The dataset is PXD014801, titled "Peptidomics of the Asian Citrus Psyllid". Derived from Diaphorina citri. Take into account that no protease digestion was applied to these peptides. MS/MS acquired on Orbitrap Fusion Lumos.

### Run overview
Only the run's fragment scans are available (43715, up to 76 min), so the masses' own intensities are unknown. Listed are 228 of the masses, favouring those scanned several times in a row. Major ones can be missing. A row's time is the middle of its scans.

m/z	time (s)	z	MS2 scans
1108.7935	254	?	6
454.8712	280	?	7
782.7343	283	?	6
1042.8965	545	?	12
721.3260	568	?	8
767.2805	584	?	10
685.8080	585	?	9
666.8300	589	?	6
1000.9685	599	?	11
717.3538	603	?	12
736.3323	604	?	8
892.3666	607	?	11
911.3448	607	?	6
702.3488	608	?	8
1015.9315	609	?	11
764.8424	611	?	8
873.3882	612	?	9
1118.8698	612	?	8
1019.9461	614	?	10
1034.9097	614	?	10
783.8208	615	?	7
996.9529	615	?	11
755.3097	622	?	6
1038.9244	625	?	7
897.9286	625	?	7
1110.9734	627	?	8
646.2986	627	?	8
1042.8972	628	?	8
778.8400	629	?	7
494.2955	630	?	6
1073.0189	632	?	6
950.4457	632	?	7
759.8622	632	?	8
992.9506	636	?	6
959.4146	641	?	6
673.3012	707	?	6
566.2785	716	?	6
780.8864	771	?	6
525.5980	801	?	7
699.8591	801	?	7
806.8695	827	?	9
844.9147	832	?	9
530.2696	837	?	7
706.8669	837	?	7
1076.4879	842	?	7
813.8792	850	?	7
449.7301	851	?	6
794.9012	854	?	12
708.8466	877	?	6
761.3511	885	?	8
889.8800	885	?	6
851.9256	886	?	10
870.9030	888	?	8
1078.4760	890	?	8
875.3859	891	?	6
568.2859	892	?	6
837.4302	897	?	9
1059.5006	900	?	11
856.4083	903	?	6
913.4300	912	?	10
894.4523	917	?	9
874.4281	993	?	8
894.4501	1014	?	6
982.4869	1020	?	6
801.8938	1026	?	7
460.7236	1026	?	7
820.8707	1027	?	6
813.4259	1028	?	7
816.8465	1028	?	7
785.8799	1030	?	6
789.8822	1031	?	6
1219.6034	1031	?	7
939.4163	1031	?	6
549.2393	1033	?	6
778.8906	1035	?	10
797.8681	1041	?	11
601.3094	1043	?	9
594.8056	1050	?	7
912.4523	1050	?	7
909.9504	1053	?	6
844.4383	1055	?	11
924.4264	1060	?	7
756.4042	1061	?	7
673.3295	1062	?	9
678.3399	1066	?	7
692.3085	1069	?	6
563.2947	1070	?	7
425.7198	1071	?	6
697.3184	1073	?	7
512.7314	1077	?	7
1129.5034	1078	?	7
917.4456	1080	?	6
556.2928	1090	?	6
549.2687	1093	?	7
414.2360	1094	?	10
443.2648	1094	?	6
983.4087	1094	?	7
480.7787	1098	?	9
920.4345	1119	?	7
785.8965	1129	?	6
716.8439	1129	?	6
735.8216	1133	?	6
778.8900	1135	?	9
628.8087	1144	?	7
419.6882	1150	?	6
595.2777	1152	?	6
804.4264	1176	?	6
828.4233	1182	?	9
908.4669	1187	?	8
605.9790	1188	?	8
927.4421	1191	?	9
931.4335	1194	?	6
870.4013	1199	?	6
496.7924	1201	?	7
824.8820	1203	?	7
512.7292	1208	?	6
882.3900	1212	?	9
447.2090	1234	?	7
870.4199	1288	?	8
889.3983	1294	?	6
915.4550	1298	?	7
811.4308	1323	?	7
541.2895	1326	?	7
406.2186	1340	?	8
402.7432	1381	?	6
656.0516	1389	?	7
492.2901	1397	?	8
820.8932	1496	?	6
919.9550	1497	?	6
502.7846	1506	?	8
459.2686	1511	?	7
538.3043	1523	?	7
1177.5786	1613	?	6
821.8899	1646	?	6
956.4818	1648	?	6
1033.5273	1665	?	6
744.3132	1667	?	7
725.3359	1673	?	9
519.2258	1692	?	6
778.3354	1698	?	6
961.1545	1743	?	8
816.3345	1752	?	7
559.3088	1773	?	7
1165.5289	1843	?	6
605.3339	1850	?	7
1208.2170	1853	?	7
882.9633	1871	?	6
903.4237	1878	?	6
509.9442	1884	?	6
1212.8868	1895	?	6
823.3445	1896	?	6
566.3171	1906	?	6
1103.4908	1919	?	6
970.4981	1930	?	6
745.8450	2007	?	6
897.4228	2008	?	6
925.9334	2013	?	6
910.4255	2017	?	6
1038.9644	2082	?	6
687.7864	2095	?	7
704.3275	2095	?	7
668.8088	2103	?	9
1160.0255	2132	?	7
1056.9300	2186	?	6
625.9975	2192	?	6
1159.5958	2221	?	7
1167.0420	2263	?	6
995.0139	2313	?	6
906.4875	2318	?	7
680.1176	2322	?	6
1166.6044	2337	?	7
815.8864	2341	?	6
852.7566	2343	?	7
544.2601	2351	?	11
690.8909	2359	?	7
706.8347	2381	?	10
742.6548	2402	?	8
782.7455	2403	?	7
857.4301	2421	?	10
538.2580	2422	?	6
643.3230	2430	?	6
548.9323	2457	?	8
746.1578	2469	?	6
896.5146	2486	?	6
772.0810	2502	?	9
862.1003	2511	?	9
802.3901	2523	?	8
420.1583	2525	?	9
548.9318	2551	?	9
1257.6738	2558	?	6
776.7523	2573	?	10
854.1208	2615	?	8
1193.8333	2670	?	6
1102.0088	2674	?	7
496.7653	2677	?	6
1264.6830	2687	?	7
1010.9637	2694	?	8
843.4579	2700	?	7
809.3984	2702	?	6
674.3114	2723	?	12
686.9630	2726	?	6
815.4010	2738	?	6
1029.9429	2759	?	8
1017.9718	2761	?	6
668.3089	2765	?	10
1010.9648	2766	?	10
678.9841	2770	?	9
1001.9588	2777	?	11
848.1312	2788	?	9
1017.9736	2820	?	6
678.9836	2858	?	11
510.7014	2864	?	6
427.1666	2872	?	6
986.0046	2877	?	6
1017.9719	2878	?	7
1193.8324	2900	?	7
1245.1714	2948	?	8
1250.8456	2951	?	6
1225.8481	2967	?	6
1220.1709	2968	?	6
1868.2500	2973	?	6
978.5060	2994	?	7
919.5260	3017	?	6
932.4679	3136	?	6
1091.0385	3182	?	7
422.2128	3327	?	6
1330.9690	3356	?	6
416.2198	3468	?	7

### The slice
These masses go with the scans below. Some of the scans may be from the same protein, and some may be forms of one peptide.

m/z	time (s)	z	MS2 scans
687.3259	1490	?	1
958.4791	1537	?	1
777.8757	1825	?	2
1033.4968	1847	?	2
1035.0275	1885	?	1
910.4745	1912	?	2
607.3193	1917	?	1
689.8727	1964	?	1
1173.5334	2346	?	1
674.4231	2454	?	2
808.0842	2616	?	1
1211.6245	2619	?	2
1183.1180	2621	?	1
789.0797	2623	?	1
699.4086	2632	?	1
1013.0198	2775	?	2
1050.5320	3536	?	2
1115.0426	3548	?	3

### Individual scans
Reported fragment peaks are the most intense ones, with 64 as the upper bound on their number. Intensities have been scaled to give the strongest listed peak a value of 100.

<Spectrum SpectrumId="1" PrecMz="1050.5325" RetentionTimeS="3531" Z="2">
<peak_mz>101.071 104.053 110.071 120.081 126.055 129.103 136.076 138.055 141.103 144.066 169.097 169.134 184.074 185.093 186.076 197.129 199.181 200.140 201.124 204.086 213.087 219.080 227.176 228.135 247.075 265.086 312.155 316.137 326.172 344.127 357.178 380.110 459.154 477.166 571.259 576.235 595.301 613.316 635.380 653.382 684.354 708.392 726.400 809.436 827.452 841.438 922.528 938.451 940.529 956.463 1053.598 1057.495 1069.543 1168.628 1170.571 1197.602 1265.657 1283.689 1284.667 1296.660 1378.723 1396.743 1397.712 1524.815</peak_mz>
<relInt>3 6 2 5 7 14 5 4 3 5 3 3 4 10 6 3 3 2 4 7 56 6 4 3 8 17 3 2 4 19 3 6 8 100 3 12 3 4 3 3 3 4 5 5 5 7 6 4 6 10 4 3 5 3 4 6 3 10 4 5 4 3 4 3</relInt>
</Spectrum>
Matched peaks: 265.086 [y2 +MD], 380.110 [y3 +D], 477.166 [y4 +P], 576.235 [y5 +V], 227.176 [b2 +LL], 653.382 [b6], 827.452 [b8 +SS], 940.529 [b9 +L], 1168.628 [b11 +LD], 1283.689 [b12 +D], 1396.743 [b13 +I], 1524.815 [b14 +Q], 247.075 [y2-H2O], 459.154 [y4-H2O], 635.380 [b6-H2O], 809.436 [b8-H2O], 922.528 [b9-H2O], 1265.657 [b12-H2O], 1378.723 [b13-H2O], 199.181 [a2], 169.134 [VP-CO internal], 185.093 [PD-CO internal], 197.129 [VP internal], 200.140 [QV-CO internal], 201.124 [LS internal], 213.087 [PD internal], 228.135 [QV internal], 312.155 [VPD internal], 326.172 [PDL internal], 344.127 [PDM internal], 357.178 [DIQ internal], 613.316 [PDLSSL internal], 101.071 [imm(Q)], 104.053 [imm(M)]
Plausible peptides:
#1 LLTPDLSSLLDDIQVPDMD (confidence 0.90)

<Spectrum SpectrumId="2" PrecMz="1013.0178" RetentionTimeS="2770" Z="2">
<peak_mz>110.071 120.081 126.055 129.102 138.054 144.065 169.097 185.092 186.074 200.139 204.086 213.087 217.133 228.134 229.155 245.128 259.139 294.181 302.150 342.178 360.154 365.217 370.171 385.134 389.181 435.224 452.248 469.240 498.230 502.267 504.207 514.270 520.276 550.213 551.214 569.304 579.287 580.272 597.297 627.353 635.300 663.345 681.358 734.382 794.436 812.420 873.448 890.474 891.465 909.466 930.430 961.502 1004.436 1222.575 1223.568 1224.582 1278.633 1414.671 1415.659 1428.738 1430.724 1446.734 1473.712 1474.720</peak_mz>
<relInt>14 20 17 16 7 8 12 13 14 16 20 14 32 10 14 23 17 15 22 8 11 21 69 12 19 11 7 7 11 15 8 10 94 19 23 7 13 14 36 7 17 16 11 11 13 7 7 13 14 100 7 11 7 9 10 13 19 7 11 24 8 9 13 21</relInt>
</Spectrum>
Matched peaks: 520.276 [y5], 635.300 [y6 +D], 1428.738 [y14], 228.134 [b2 +QV], 469.240 [b5 +PSG], 597.297 [b6 +Q], 890.474 [b9 +PPV], 961.502 [b10 +A], 502.267 [y5-H2O], 579.287 [b6-H2O], 580.272 [b6-NH3], 873.448 [b9-NH3], 200.139 [a2], 569.304 [a6], 294.181 [PPV internal], 302.150 [PFG internal], 360.154 [DPF internal], 365.217 [PPVA internal], 370.171 [PSGQ internal], 389.181 [PFGS internal], 452.248 [PPVAS internal], 120.081 [imm(F)]
Plausible peptides:
#1 QVPSGQPPVASTQLDPFGSL (confidence 0.90)

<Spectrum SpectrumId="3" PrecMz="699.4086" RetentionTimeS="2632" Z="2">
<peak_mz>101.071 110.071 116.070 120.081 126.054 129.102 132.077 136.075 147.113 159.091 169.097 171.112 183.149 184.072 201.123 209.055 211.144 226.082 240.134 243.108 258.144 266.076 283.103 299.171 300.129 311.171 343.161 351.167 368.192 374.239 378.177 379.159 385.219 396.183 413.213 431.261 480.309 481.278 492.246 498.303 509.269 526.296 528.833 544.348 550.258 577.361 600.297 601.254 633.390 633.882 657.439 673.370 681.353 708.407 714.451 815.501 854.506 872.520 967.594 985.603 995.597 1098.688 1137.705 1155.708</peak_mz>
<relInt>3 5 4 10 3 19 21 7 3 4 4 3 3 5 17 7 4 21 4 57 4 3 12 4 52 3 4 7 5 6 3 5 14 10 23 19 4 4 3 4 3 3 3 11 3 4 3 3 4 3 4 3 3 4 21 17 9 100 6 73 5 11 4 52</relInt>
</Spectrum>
Matched peaks: 147.113 [y1 +K], 374.239 [y4 +GGL], 431.261 [y5 +G], 544.348 [y6 +L], 714.451 [y8 +GL], 815.501 [y9 +T], 872.520 [y10 +G], 985.603 [y11 +L], 1098.688 [y12 +L], 1155.708 [y13 +G], 243.108 [b2 +NQ], 300.129 [b3 +G], 413.213 [b4 +L], 526.296 [b5 +L], 129.102 [y1-H2O], 854.506 [y10-H2O], 967.594 [y11-H2O], 1137.705 [y13-H2O], 226.082 [b2-NH3], 283.103 [b3-NH3], 396.183 [b4-NH3], 509.269 [b5-NH3], 385.219 [a4], 498.303 [a5], 171.112 [GL internal], 299.171 [QGL internal], 101.071 [imm(Q)]
Plausible peptides:
#1 NQGLLGTGLLGGGLK (confidence 0.99)

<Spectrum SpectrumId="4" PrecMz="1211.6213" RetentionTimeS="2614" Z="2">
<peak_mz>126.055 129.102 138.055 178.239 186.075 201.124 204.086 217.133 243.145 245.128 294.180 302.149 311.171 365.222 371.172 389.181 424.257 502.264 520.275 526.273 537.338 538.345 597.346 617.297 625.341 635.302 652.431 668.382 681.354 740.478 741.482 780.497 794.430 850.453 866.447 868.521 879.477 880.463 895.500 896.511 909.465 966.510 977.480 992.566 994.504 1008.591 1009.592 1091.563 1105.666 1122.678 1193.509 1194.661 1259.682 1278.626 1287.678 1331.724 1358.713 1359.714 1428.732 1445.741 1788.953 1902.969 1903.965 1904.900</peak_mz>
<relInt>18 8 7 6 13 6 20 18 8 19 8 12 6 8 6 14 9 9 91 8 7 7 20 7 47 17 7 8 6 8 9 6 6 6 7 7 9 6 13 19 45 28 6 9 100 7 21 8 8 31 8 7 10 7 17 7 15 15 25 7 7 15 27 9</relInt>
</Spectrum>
Compared with scan 2, this peptide measures about 397.21 Da heavier. Recurring here: that scan's y5, y6 and y14. Moved by the same mass: scan 2's b2 to 625.341 (b6 here), b5 to 866.447 (b9 here), b6 to 994.504 (b10 here), b9 to 1287.678 (b13 here), b10 to 1358.713 (b14 here).
Matched peaks: 520.275 [y5], 635.302 [y6 +D], 1428.732 [y14], 526.273 [b5], 625.341 [b6 +V], 866.447 [b9 +PSG], 994.504 [b10 +Q], 1091.563 [b11 +P], 1287.678 [b13 +PV], 1358.713 [b14 +A], 1445.741 [b15 +S], 1902.969 [b19], 201.124 [y2-H2O], 502.264 [y5-H2O], 617.297 [y6-H2O], 597.346 [a6], 966.510 [a10], 1259.682 [a13], 217.133 [PF-CO internal], 245.128 [PF internal], 294.180 [PPV internal], 302.149 [PFG internal], 389.181 [PFGS internal], 1359.714 [b14 M+1], 1903.965 [b19 M+1]
Plausible peptides:
#1 GSPRQVPSGQPPVASTQLDPFGSL (confidence 0.90)

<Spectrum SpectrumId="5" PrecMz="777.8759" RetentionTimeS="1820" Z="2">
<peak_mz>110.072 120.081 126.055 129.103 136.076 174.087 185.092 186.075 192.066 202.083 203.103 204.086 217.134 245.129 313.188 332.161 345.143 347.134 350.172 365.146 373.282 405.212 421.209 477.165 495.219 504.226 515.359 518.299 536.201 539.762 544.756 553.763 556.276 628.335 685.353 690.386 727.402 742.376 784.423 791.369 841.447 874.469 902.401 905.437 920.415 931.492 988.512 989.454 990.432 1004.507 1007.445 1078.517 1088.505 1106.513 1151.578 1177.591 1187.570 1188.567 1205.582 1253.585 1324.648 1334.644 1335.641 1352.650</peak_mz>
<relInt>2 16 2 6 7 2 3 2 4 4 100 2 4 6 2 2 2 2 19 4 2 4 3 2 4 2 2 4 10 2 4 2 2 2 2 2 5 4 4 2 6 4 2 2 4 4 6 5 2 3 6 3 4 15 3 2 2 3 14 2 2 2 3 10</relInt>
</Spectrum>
Matched peaks: 203.103 [y2 +PS], 350.172 [y3 +F], 202.083 [b2 +NS], 365.146 [b3 +Y], 791.369 [b8], 920.415 [b9 +E], 1007.445 [b10 +S], 504.226 [b10²⁺], 1106.513 [b11 +V], 553.763 [b11²⁺], 1205.582 [b12 +V], 1352.650 [b13 +F], 185.092 [y2-H2O], 332.161 [y3-H2O], 874.469 [y8-H2O], 347.134 [b3-H2O], 902.401 [b9-H2O], 495.219 [b10-H2O²⁺], 1088.505 [b11-H2O], 544.756 [b11-H2O²⁺], 1187.570 [b12-H2O], 1334.644 [b13-H2O], 174.087 [a2], 1078.517 [a11], 1177.591 [a12], 1324.648 [a13], 217.134 [FP-CO internal], 245.129 [FP internal], 313.188 [PSK internal], 628.335 [PSKESV internal], 120.081 [imm(F)], 136.076 [imm(Y)], 1188.567 [b12-H2O M+1], 1335.641 [b13-H2O M+1]
Plausible peptides:
#1 NSYGGPSKESVVFPS (confidence 0.99)

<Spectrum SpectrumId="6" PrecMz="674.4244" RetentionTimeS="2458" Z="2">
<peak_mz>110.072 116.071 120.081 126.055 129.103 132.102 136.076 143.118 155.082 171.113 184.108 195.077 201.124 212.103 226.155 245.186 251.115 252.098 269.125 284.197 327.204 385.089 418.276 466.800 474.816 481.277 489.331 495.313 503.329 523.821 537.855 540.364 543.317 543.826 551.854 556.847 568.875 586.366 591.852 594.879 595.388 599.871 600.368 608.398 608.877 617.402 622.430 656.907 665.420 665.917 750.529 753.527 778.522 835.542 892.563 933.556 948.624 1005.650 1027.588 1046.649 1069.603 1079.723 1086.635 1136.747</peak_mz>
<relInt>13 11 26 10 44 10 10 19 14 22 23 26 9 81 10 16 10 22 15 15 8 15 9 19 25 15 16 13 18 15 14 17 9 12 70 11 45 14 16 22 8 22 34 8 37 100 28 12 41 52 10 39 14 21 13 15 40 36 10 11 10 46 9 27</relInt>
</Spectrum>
Matched peaks: 132.102 [y1 +L], 245.186 [y2 +I], 753.527 [y7], 1079.723 [y10 +PTK], 540.364 [y10²⁺], 1136.747 [y11 +G], 568.875 [y11²⁺], 617.402 [y12²⁺ +P], 212.103 [b2 +NP], 269.125 [b3 +G], 933.556 [b9], 1046.649 [b10 +L], 523.821 [b10²⁺], 608.877 [b12²⁺ +GI], 284.197 [y3-H2O], 608.398 [y12-H2O²⁺], 195.077 [b2-NH3], 251.115 [b3-H2O], 252.098 [b3-NH3], 1086.635 [b11-NH3], 543.826 [b11-NH3²⁺], 599.871 [b12-H2O²⁺], 600.368 [b12-NH3²⁺], 184.108 [a2], 665.420 [parent-H2O²⁺], 665.917 [parent-NH3²⁺], 143.118 [LG-CO internal], 155.082 [PG internal], 171.113 [LG internal], 226.155 [KP internal], 327.204 [PTK internal], 481.277 [PGPTK internal], 622.430 [PKLLGI internal]
Plausible peptides:
#1 NPGPTKPKLLGIL (confidence 0.99)

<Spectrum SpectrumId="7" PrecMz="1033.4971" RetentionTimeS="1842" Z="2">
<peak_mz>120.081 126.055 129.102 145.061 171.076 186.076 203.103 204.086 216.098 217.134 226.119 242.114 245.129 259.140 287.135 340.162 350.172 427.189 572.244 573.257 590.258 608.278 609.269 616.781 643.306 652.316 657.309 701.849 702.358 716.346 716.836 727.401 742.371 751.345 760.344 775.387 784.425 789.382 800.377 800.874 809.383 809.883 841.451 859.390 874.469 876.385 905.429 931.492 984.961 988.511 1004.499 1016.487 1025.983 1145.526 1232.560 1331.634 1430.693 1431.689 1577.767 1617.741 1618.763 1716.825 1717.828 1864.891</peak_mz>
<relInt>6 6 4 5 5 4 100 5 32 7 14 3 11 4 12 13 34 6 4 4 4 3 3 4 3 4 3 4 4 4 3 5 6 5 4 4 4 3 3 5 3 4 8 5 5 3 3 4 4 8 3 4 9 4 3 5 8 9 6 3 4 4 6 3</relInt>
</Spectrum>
Relative to scan 5, the neutral mass is about 511.24 Da heavier. The peaks in common include scan 5's y2 and y3. Moved by the same mass, divided by the ion's charge: that scan's b3 to 876.385 (b9 here), b11 to 1617.741 (b17 here), b11²⁺ to 809.383 (b17²⁺ here), b12 to 1716.825 (b18 here).
Matched peaks: 203.103 [y2 +PS], 350.172 [y3 +F], 145.061 [b2 +SG], 216.098 [b3 +A], 287.135 [b4 +A], 876.385 [b9], 1617.741 [b17], 809.383 [b17²⁺], 1716.825 [b18 +V], 874.469 [y8-H2O], 608.278 [b7-H2O], 609.269 [b7-NH3], 800.377 [b17-H2O²⁺], 800.874 [b17-NH3²⁺], 259.140 [a4], 217.134 [FP-CO internal], 226.119 [PQ internal], 242.114 [GPS internal], 245.129 [FP internal], 340.162 [PQN internal], 590.258 [PQNSY internal], 120.081 [imm(F)], 809.883 [b17²⁺ M+1], 1717.828 [b18 M+1]
Plausible peptides:
#1 SGAAPQNSYGGPSKESVVFPS (confidence 0.90)

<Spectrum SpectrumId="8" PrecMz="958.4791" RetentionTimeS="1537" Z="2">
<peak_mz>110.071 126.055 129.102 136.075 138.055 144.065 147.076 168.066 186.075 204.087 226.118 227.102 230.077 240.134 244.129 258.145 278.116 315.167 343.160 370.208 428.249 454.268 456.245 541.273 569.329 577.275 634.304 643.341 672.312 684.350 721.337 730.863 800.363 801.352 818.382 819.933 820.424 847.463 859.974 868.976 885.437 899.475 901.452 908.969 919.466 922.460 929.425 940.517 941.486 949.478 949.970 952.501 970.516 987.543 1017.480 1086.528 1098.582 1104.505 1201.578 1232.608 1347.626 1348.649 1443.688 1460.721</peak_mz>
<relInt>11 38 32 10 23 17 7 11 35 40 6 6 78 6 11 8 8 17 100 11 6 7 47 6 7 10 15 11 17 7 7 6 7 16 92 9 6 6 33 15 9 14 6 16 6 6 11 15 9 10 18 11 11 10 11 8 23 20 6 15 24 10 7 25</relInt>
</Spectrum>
Matched peaks: 147.076 [y1 +Q], 278.116 [y2 +M], 577.275 [y5 +KGN], 634.304 [y6 +G], 721.337 [y7 +S], 818.382 [y8 +P], 1017.480 [y10 +AQ], 1104.505 [y11 +S], 1232.608 [y12 +K], 1347.626 [y13 +D], 1460.721 [y14 +I], 730.863 [y14²⁺], 230.077 [b2 +DN], 343.160 [b3 +L], 456.245 [b4 +I], 569.329 [b5 +I], 684.350 [b6 +D], 899.475 [b8 +KS], 970.516 [b9 +A], 1098.582 [b10 +Q], 819.933 [b16²⁺], 885.437 [b17²⁺ +M], 800.363 [y8-H2O], 801.352 [y8-NH3], 929.425 [y9-NH3], 1443.688 [y14-NH3], 952.501 [b9-H2O], 541.273 [b10-NH3²⁺], 315.167 [a3], 428.249 [a4], 949.478 [parent-H2O²⁺], 949.970 [parent-NH3²⁺], 226.118 [QP internal], 244.129 [DK internal], 370.208 [PSGK internal]
Plausible peptides:
#1 DNLIIDKSAQPSGKGNMQ (confidence 0.99)

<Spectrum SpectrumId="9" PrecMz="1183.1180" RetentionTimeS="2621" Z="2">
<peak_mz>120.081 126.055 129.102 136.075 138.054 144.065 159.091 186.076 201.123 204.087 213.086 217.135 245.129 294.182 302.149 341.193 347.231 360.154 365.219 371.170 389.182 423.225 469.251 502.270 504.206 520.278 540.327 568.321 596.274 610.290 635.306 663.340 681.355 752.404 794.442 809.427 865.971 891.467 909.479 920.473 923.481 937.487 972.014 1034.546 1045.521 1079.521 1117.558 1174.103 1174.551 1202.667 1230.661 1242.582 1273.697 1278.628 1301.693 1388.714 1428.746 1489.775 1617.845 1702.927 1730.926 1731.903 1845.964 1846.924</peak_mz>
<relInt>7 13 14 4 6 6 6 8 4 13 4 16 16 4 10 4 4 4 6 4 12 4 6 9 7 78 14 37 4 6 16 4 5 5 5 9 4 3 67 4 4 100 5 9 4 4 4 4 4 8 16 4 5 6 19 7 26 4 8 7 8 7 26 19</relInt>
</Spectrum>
Against scan 4, this peptide measures about 57.01 Da lighter. The peaks in common include scan 4's y5, y6 and y14. Moved by the same mass: that scan's b6 to 568.321 (b5 here), b9 to 809.427 (b8 here), b10 to 937.487 (b9 here), b11 to 1034.546 (b10 here), b13 to 1230.661 (b12 here).
Matched peaks: 423.225 [y4], 520.278 [y5 +P], 635.306 [y6 +D], 1428.746 [y14], 341.193 [b3 +SPR], 469.251 [b4 +Q], 568.321 [b5 +V], 752.404 [b7 +PS], 809.427 [b8 +G], 937.487 [b9 +Q], 1034.546 [b10 +P], 1230.661 [b12 +PV], 1301.693 [b13 +A], 1388.714 [b14 +S], 1489.775 [b15 +T], 1617.845 [b16 +Q], 1730.926 [b17 +L], 865.971 [b17²⁺], 1845.964 [b18 +D], 923.481 [b18²⁺], 972.014 [b19²⁺ +P], 1045.521 [b20²⁺ +F], 1117.558 [b22²⁺ +GS], 201.123 [y2-H2O], 502.270 [y5-H2O], 920.473 [b9-NH3], 540.327 [a5], 1202.667 [a12], 1273.697 [a13], 1702.927 [a17], 1174.103 [parent-H2O²⁺], 213.086 [DP internal], 217.135 [PF-CO internal], 245.129 [PF internal], 294.182 [PPV internal], 302.149 [PFG internal], 360.154 [DPF internal], 365.219 [PPVA internal], 389.182 [PFGS internal], 120.081 [imm(F)]
Plausible peptides:
#1 SPRQVPSGQPPVASTQLDPFGSL (confidence 0.99)

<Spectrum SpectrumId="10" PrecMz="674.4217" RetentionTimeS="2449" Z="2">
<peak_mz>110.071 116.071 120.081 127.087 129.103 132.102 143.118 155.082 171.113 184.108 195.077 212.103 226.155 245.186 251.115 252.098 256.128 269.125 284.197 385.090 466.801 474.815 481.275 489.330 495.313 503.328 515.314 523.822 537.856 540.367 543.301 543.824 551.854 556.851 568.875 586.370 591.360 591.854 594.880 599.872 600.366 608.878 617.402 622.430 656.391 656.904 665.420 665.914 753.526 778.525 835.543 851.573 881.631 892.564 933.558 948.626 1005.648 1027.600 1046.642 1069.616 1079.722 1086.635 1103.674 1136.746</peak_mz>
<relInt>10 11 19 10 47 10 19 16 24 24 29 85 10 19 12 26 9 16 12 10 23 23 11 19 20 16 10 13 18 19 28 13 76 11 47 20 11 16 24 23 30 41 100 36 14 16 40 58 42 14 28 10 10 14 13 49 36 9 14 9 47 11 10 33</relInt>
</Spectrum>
The same precursor as scan 6 and at about the same time. Recurring here: scan 6's y1, y2, y7, y10, y10²⁺, y11, y11²⁺ and y12²⁺.
Matched peaks: 132.102 [y1 +L], 245.186 [y2 +I], 753.526 [y7], 881.631 [y8 +K], 1079.722 [y10 +PT], 540.367 [y10²⁺], 1136.746 [y11 +G], 568.875 [y11²⁺], 617.402 [y12²⁺ +P], 212.103 [b2 +NP], 269.125 [b3 +G], 933.558 [b9], 1046.642 [b10 +L], 523.822 [b10²⁺], 1103.674 [b11 +G], 608.878 [b12²⁺ +I], 284.197 [y3-H2O], 195.077 [b2-NH3], 251.115 [b3-H2O], 252.098 [b3-NH3], 515.314 [b10-NH3²⁺], 1086.635 [b11-NH3], 543.824 [b11-NH3²⁺], 599.872 [b12-H2O²⁺], 600.366 [b12-NH3²⁺], 184.108 [a2], 665.420 [parent-H2O²⁺], 665.914 [parent-NH3²⁺], 127.087 [PG-CO internal], 143.118 [LG-CO internal], 155.082 [PG internal], 171.113 [LG internal], 226.155 [KP internal], 256.128 [GPT internal], 481.275 [PGPTK internal], 622.430 [PKLLGI internal]
Plausible peptides:
#1 NPGPTKPKLLGIL (confidence 0.99)

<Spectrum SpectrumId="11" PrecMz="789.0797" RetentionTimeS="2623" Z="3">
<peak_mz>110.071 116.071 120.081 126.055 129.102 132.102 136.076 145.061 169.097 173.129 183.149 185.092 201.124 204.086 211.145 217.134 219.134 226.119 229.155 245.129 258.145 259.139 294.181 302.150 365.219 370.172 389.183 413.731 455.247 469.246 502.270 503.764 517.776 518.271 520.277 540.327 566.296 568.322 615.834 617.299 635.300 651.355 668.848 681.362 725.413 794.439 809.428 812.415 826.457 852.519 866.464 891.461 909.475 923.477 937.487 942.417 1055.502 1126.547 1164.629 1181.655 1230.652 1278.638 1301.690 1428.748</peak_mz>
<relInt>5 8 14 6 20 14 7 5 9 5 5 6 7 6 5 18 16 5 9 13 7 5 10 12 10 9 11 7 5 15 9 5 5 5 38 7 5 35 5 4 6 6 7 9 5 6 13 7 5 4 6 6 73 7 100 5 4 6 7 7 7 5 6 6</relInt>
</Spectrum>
Same neutral mass as scan 9, in a different charge state and at about the same time. The peaks in common include that scan's b8, b9, b12, b13, b18²⁺, y5, y6 and y14.
Matched peaks: 132.102 [y1 +L], 219.134 [y2 +S], 520.277 [y5 +PFG], 635.300 [y6 +D], 1428.748 [y14], 185.092 [b2 +SP], 568.322 [b5 +RQV], 809.428 [b8 +PSG], 937.487 [b9 +Q], 517.776 [b10²⁺ +P], 566.296 [b11²⁺ +P], 1230.652 [b12 +V], 615.834 [b12²⁺], 1301.690 [b13 +A], 651.355 [b13²⁺], 923.477 [b18²⁺], 201.124 [y2-H2O], 258.145 [y3-H2O], 502.270 [y5-H2O], 617.299 [y6-H2O], 540.327 [a5], 145.061 [SG internal], 217.134 [PF-CO internal], 226.119 [QP internal], 245.129 [PF internal], 294.181 [PPV internal], 302.150 [PFG internal], 365.219 [PPVA internal], 370.172 [PSGQ internal], 389.183 [PFGS internal], 120.081 [imm(F)]
Plausible peptides:
#1 SPRQVPSGQPPVASTQLDPFGSL (confidence 0.99)

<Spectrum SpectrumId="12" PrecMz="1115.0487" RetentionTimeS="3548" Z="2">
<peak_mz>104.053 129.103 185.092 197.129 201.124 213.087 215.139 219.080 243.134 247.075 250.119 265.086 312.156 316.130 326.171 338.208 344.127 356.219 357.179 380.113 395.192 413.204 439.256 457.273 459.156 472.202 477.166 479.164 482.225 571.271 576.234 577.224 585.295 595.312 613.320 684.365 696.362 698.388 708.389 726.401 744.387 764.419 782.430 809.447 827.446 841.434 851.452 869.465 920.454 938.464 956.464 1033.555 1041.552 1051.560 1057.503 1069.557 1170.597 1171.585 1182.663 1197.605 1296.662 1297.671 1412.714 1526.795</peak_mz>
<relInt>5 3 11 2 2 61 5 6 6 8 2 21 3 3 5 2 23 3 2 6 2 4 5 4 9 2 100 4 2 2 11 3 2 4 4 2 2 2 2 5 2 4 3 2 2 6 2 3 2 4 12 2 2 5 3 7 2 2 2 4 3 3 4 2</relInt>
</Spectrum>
Against scan 1, this peptide measures about 129.03 Da heavier. Recurring here: scan 1's y2, y3, y4 and y5. Moved by the same mass: that scan's b6 to 782.430 (b7 here), b12 to 1412.714 (b13 here).
Matched peaks: 265.086 [y2 +MD], 380.113 [y3 +D], 477.166 [y4 +P], 576.234 [y5 +V], 243.134 [b2 +EL], 356.219 [b3 +L], 782.430 [b7], 869.465 [b8 +S], 1182.663 [b11 +SLL], 1412.714 [b13 +DD], 247.075 [y2-H2O], 459.156 [y4-H2O], 338.208 [b3-H2O], 439.256 [b4-H2O], 764.419 [b7-H2O], 851.452 [b8-H2O], 1051.560 [b10-H2O], 215.139 [a2], 185.092 [PD-CO internal], 197.129 [VP internal], 201.124 [LS internal], 213.087 [PD internal], 312.156 [VPD internal], 326.171 [PDL internal], 344.127 [PDM internal], 357.179 [DIQ internal], 413.204 [PDLS internal], 472.202 [DDIQ internal], 613.320 [PDLSSL internal], 104.053 [imm(M)]
Plausible peptides:
#1 ELLTPDLSSLLDDIQVPDMD (confidence 0.99)

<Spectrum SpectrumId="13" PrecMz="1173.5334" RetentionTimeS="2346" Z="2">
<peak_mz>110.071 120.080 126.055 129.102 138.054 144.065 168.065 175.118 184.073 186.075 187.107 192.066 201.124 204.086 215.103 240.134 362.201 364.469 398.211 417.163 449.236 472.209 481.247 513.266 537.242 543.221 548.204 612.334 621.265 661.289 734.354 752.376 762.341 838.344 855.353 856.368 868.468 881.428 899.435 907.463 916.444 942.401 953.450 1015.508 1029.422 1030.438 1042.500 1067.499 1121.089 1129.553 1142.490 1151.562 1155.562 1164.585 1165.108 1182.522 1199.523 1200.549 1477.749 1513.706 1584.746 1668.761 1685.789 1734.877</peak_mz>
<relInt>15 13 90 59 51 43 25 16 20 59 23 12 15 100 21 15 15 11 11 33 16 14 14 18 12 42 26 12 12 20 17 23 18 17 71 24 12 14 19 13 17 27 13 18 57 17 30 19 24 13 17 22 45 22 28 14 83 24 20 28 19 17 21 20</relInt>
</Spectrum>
Matched peaks: 543.221 [y5], 855.353 [y8 +PSQ], 942.401 [y9 +S], 1029.422 [y10 +S], 1142.490 [y11 +L], 1199.523 [y12 +G], 1513.706 [y15 +NSL], 1584.746 [y16 +A], 1685.789 [y17 +T], 215.103 [b2 +DV], 417.163 [b4 +SD], 548.204 [b5 +M], 661.289 [b6 +L], 762.341 [b7 +T], 838.344 [y8-NH3], 1182.522 [y12-NH3], 1668.761 [y17-NH3], 187.107 [a2], 537.242 [PSQHS internal], 110.071 [imm(H)]
Plausible peptides:
#1 DVSDMLTANSLGLSSPSQHSADN (confidence 0.99)

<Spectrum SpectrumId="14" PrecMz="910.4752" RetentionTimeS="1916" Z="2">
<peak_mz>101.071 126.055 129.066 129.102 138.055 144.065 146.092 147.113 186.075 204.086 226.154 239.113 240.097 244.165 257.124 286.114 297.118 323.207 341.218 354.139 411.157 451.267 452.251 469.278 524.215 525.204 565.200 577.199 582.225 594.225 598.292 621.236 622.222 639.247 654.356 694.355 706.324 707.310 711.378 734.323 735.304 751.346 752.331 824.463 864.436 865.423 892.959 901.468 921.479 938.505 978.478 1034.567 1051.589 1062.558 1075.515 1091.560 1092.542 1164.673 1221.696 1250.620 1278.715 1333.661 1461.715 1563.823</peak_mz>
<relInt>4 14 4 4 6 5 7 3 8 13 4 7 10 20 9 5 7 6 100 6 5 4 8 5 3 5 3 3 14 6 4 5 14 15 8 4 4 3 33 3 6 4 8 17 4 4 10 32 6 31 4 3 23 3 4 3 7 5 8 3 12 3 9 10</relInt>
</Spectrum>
Matched peaks: 147.113 [y1 +K], 244.165 [y2 +P], 341.218 [y3 +P], 469.278 [y4 +Q], 654.356 [y6 +GQ], 711.378 [y7 +G], 824.463 [y8 +L], 938.505 [y9 +N], 1051.589 [y10 +L], 1164.673 [y11 +L], 1221.696 [y12 +G], 1278.715 [y13 +G], 1563.823 [y17], 257.124 [b2 +QQ], 129.102 [y1-H2O], 226.154 [y2-H2O], 323.207 [y3-H2O], 451.267 [y4-H2O], 452.251 [y4-NH3], 694.355 [y7-NH3], 921.479 [y9-NH3], 1034.567 [y10-NH3], 239.113 [b2-H2O], 240.097 [b2-NH3], 297.118 [b3-NH3], 354.139 [b4-NH3], 524.215 [b6-H2O], 525.204 [b6-NH3], 582.225 [b7-NH3], 639.247 [b8-NH3], 751.346 [b9-H2O], 752.331 [b9-NH3], 864.436 [b10-H2O], 865.423 [b10-NH3], 978.478 [b11-H2O], 1091.560 [b12-H2O], 1092.542 [b12-NH3], 1333.661 [b15-H2O], 1461.715 [b16-H2O], 101.071 [a1], 901.468 [parent-H2O²⁺], 286.114 [GGGN internal]
Plausible peptides:
#1 QQGGGNGGLLNLGGQQPPK (confidence 0.99)

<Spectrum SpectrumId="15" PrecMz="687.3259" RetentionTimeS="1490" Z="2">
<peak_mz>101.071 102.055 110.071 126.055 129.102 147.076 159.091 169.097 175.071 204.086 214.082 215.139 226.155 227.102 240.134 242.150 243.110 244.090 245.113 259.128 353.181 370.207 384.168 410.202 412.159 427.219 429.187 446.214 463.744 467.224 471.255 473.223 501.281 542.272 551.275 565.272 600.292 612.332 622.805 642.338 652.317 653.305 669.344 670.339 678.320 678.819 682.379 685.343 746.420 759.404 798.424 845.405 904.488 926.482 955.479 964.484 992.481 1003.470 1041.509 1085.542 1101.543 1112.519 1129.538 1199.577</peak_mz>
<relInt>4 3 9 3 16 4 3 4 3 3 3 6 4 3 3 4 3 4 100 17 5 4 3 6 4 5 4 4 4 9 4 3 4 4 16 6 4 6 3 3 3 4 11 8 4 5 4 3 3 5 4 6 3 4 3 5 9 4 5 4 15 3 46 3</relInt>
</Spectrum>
Matched peaks: 245.113 [y2 +PE], 685.343 [y5 +RFH], 798.424 [y6 +L], 926.482 [y7 +Q], 463.744 [y7²⁺], 1041.509 [y8 +D], 1199.577 [y10 +GT], 600.292 [y10²⁺], 175.071 [b2 +SS], 845.405 [b8], 992.481 [b9 +F], 1129.538 [b10 +H], 565.272 [b10²⁺], 227.102 [y2-H2O], 214.082 [b3-H2O], 1112.519 [b10-NH3], 147.076 [a2], 964.484 [a9], 1101.543 [a10], 678.320 [parent-H2O²⁺], 242.150 [QL internal], 244.090 [DQ internal], 101.071 [imm(Q)], 102.055 [imm(E)], 110.071 [imm(H)], 678.819 [parent-H2O²⁺ M+1]
Plausible peptides:
#1 SSGTDQLRFHPE (confidence 0.99)

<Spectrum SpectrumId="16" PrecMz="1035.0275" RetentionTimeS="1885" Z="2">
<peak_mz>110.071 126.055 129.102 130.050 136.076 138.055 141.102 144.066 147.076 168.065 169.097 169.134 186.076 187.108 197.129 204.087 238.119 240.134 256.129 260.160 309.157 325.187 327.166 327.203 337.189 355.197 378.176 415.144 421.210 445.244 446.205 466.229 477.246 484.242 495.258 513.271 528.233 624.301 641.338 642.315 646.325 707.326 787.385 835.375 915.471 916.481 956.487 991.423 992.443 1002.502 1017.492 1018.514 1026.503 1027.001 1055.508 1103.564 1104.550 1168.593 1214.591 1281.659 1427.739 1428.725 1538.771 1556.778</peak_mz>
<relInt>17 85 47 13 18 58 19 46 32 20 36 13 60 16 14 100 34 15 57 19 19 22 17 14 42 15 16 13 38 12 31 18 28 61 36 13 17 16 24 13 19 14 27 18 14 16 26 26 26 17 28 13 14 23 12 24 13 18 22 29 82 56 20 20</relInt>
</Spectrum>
Matched peaks: 147.076 [y1 +Q], 260.160 [y2 +L], 787.385 [y7], 915.471 [y8 +K], 1002.502 [y9 +S], 1103.564 [y10 +T], 1427.739 [y13 +PVQ], 1556.778 [y14 +E], 256.129 [b3 +SAP], 327.166 [b4 +A], 513.271 [b6 +SV], 642.315 [b7 +E], 130.050 [y1-NH3], 1214.591 [y11-NH3], 1538.771 [y14-H2O], 238.119 [b3-H2O], 309.157 [b4-H2O], 495.258 [b6-H2O], 624.301 [b7-H2O], 1026.503 [parent-NH3²⁺], 240.134 [APA internal], 325.187 [PVQ internal], 355.197 [PASV internal], 415.144 [PSDD internal], 445.244 [QTSK internal], 484.242 [PASVE internal], 528.233 [PSDDL internal], 916.481 [y8 M+1], 1027.001 [parent-NH3²⁺ M+1]
Plausible peptides:
#1 SAPASVEPVQTSKPSDDLLQ (confidence 0.99)

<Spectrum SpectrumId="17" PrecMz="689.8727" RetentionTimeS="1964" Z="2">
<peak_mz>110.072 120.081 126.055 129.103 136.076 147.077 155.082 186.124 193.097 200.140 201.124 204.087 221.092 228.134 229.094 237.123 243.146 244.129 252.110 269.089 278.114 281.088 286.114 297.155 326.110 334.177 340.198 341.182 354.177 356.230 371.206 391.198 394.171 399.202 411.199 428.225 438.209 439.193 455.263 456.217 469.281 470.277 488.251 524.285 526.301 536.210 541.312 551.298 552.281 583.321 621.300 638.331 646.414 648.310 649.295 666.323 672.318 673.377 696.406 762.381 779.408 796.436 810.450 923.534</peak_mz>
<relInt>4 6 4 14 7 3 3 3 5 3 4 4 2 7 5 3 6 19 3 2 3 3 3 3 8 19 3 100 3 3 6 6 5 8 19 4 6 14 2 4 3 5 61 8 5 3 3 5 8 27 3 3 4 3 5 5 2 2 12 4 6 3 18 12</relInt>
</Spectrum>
Matched peaks: 147.077 [y1 +Q], 244.129 [y2 +P], 341.182 [y3 +P], 469.281 [y4 +K], 526.301 [y5 +G], 583.321 [y6 +G], 696.406 [y7 +L], 810.450 [y8 +N], 923.534 [y9 +L], 229.094 [b3 +GGN], 286.114 [b4 +G], 456.217 [b6 +GL], 796.436 [b9 +LNL], 340.198 [y7-NH3²⁺], 269.089 [b4-NH3], 326.110 [b5-NH3], 438.209 [b6-H2O], 439.193 [b6-NH3], 551.298 [b7-H2O], 552.281 [b7-NH3], 666.323 [b8-NH3], 779.408 [b9-NH3], 428.225 [a6], 186.124 [GK internal], 200.140 [LN-CO internal], 228.134 [LN internal], 243.146 [GGK internal], 356.230 [LGGK internal]
Plausible peptides:
#1 GGNGGLLNLGGKPPQ (confidence 0.99)

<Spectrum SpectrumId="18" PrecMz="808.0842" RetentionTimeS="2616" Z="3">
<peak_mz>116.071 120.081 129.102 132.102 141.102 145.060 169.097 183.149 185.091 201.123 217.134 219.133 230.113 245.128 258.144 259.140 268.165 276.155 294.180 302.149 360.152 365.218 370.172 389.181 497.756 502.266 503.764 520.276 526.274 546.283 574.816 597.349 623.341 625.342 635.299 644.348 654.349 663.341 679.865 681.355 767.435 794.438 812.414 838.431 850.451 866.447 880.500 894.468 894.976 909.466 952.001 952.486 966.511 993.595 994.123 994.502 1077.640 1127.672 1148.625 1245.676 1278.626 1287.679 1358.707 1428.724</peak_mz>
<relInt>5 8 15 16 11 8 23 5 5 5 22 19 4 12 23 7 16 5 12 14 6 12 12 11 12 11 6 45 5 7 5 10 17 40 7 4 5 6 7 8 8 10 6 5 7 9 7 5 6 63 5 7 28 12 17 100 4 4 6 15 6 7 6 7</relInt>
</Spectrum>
Same neutral mass as scan 4, at another charge and at about the same time. Recurring here: that scan's b6, b9, b10, b13, b14, y5, y6 and y14.
Matched peaks: 132.102 [y1 +L], 219.133 [y2 +S], 276.155 [y3 +G], 520.276 [y5 +PF], 635.299 [y6 +D], 1428.724 [y14], 145.060 [b2 +GS], 526.274 [b5 +PRQ], 625.342 [b6 +V], 866.447 [b9 +PSG], 994.502 [b10 +Q], 497.756 [b10²⁺], 546.283 [b11²⁺ +P], 1287.679 [b13 +PV], 644.348 [b13²⁺], 1358.707 [b14 +A], 679.865 [b14²⁺], 894.468 [b18²⁺], 201.123 [y2-H2O], 258.144 [y3-H2O], 502.266 [y5-H2O], 597.349 [a6], 966.511 [a10], 185.091 [SP internal], 217.134 [PF-CO internal], 230.113 [TQ internal], 245.128 [PF internal], 268.165 [PVA internal], 294.180 [PPV internal], 302.149 [PFG internal], 360.152 [DPF internal], 365.218 [PPVA internal], 370.172 [PSGQ internal], 389.181 [PFGS internal], 120.081 [imm(F)], 894.976 [b18²⁺ M+1]
Plausible peptides:
#1 GSPRQVPSGQPPVASTQLDPFGSL (confidence 0.99)

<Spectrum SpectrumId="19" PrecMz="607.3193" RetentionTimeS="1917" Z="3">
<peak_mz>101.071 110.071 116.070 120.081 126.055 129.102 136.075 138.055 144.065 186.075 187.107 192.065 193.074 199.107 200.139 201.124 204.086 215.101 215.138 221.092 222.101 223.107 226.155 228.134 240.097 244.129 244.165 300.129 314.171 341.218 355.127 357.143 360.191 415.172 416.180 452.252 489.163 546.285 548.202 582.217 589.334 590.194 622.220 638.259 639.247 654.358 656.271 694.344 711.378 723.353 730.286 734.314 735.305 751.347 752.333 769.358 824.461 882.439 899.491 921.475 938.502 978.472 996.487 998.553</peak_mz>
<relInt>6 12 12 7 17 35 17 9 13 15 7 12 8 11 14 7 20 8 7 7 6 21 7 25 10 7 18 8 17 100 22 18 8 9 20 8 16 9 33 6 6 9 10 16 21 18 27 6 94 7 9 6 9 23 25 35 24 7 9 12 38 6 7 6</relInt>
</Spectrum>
Same neutral mass as scan 14, at another charge and at about the same time. The peaks in common include that scan's y2, y3, y6, y7, y8 and y9.
Matched peaks: 244.165 [y2 +PK], 341.218 [y3 +P], 654.358 [y6 +GQQ], 711.378 [y7 +G], 824.461 [y8 +L], 938.502 [y9 +N], 656.271 [b8], 769.358 [b9 +L], 882.439 [b10 +L], 996.487 [b11 +N], 129.102 [y1-H2O], 226.155 [y2-H2O], 452.252 [y4-NH3], 694.344 [y7-NH3], 921.475 [y9-NH3], 240.097 [b2-NH3], 638.259 [b8-H2O], 639.247 [b8-NH3], 751.347 [b9-H2O], 752.333 [b9-NH3], 978.472 [b11-H2O], 101.071 [a1], 200.139 [LN-CO internal], 228.134 [LN internal], 300.129 [QGGG internal]
Plausible peptides:
#1 QQGGGNGGLLNLGGQQPPK (confidence 0.90)

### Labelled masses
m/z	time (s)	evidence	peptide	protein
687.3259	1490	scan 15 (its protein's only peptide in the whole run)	SSGTDQLRFHPE	Uncharacterized protein ZC21.3-like (A0A3Q0JGE8) (rests on one peptide)
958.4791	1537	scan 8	DNLIIDKSAQPSGKGNMQ	Phosphatidylinositol-binding clathrin assembly protein LAP (A0A1S3DCN5)
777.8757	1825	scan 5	NSYGGPSKESVVFPS	Protein yellow-like (A0A1S3D9F2)
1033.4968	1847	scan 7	SGAAPQNSYGGPSKESVVFPS	Protein yellow-like (A0A1S3D9F2)
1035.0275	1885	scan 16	SAPASVEPVQTSKPSDDLLQ	Phosphatidylinositol-binding clathrin assembly protein LAP (A0A1S3DCN5)
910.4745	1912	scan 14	QQGGGNGGLLNLGGQQPPK	Carboxylesterase 1E (A0A3Q0IZK8)
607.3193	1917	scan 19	QQGGGNGGLLNLGGQQPPK	Carboxylesterase 1E (A0A3Q0IZK8)
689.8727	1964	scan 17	GGNGGLLNLGGKPPQ	Carboxylesterase 1E (A0A3Q0IZK8)
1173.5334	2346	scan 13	DVSDMLTANSLGLSSPSQHSADN	LOW QUALITY PROTEIN: tachykinins (A0A3Q0JJI7)
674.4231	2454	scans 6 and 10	NPGPTKPKLLGIL	Carboxylesterase 1E (A0A3Q0IZK8)
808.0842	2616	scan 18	GSPRQVPSGQPPVASTQLDPFGSL	Phosphatidylinositol-binding clathrin assembly protein LAP (A0A1S3DCN5)
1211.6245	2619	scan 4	GSPRQVPSGQPPVASTQLDPFGSL	Phosphatidylinositol-binding clathrin assembly protein LAP (A0A1S3DCN5)
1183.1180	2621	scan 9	SPRQVPSGQPPVASTQLDPFGSL	Phosphatidylinositol-binding clathrin assembly protein LAP (A0A1S3DCN5)
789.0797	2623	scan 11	SPRQVPSGQPPVASTQLDPFGSL	Phosphatidylinositol-binding clathrin assembly protein LAP (A0A1S3DCN5)
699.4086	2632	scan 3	NQGLLGTGLLGGGLK	Carboxylesterase 1E (A0A3Q0IZK8)
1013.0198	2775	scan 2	QVPSGQPPVASTQLDPFGSL	Phosphatidylinositol-binding clathrin assembly protein LAP (A0A1S3DCN5)
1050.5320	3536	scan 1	LLTPDLSSLLDDIQVPDMD	LOW QUALITY PROTEIN: tachykinins (A0A3Q0JJI7)
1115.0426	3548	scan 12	ELLTPDLSSLLDDIQVPDMD	LOW QUALITY PROTEIN: tachykinins (A0A3Q0JJI7)

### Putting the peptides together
- Scans 1, 12 and 13: 3 peptides of LOW QUALITY PROTEIN: tachykinins (LOC113472958, A0A3Q0JJI7). These scans cover residues 92-111 and 177-199 of its 199 residues.
- Scans 2, 4, 8, 9, 11, 16 and 18: 5 peptides of Phosphatidylinositol-binding clathrin assembly protein LAP (LOC103516095, A0A1S3DCN5). These scans cover residues 385-404, 502-519 and 585-608 of its 608 residues.
- Scans 3, 6, 10, 14, 17 and 19: 4 peptides of Carboxylesterase 1E (LOC103512332, A0A3Q0IZK8). These scans cover residues 734-767, 780-794 and 814-826 of its 826 residues.
- Scans 5 and 7: 2 peptides of Protein yellow-like (LOC103513958, A0A1S3D9F2). These scans cover residues 437-457 of its 457 residues.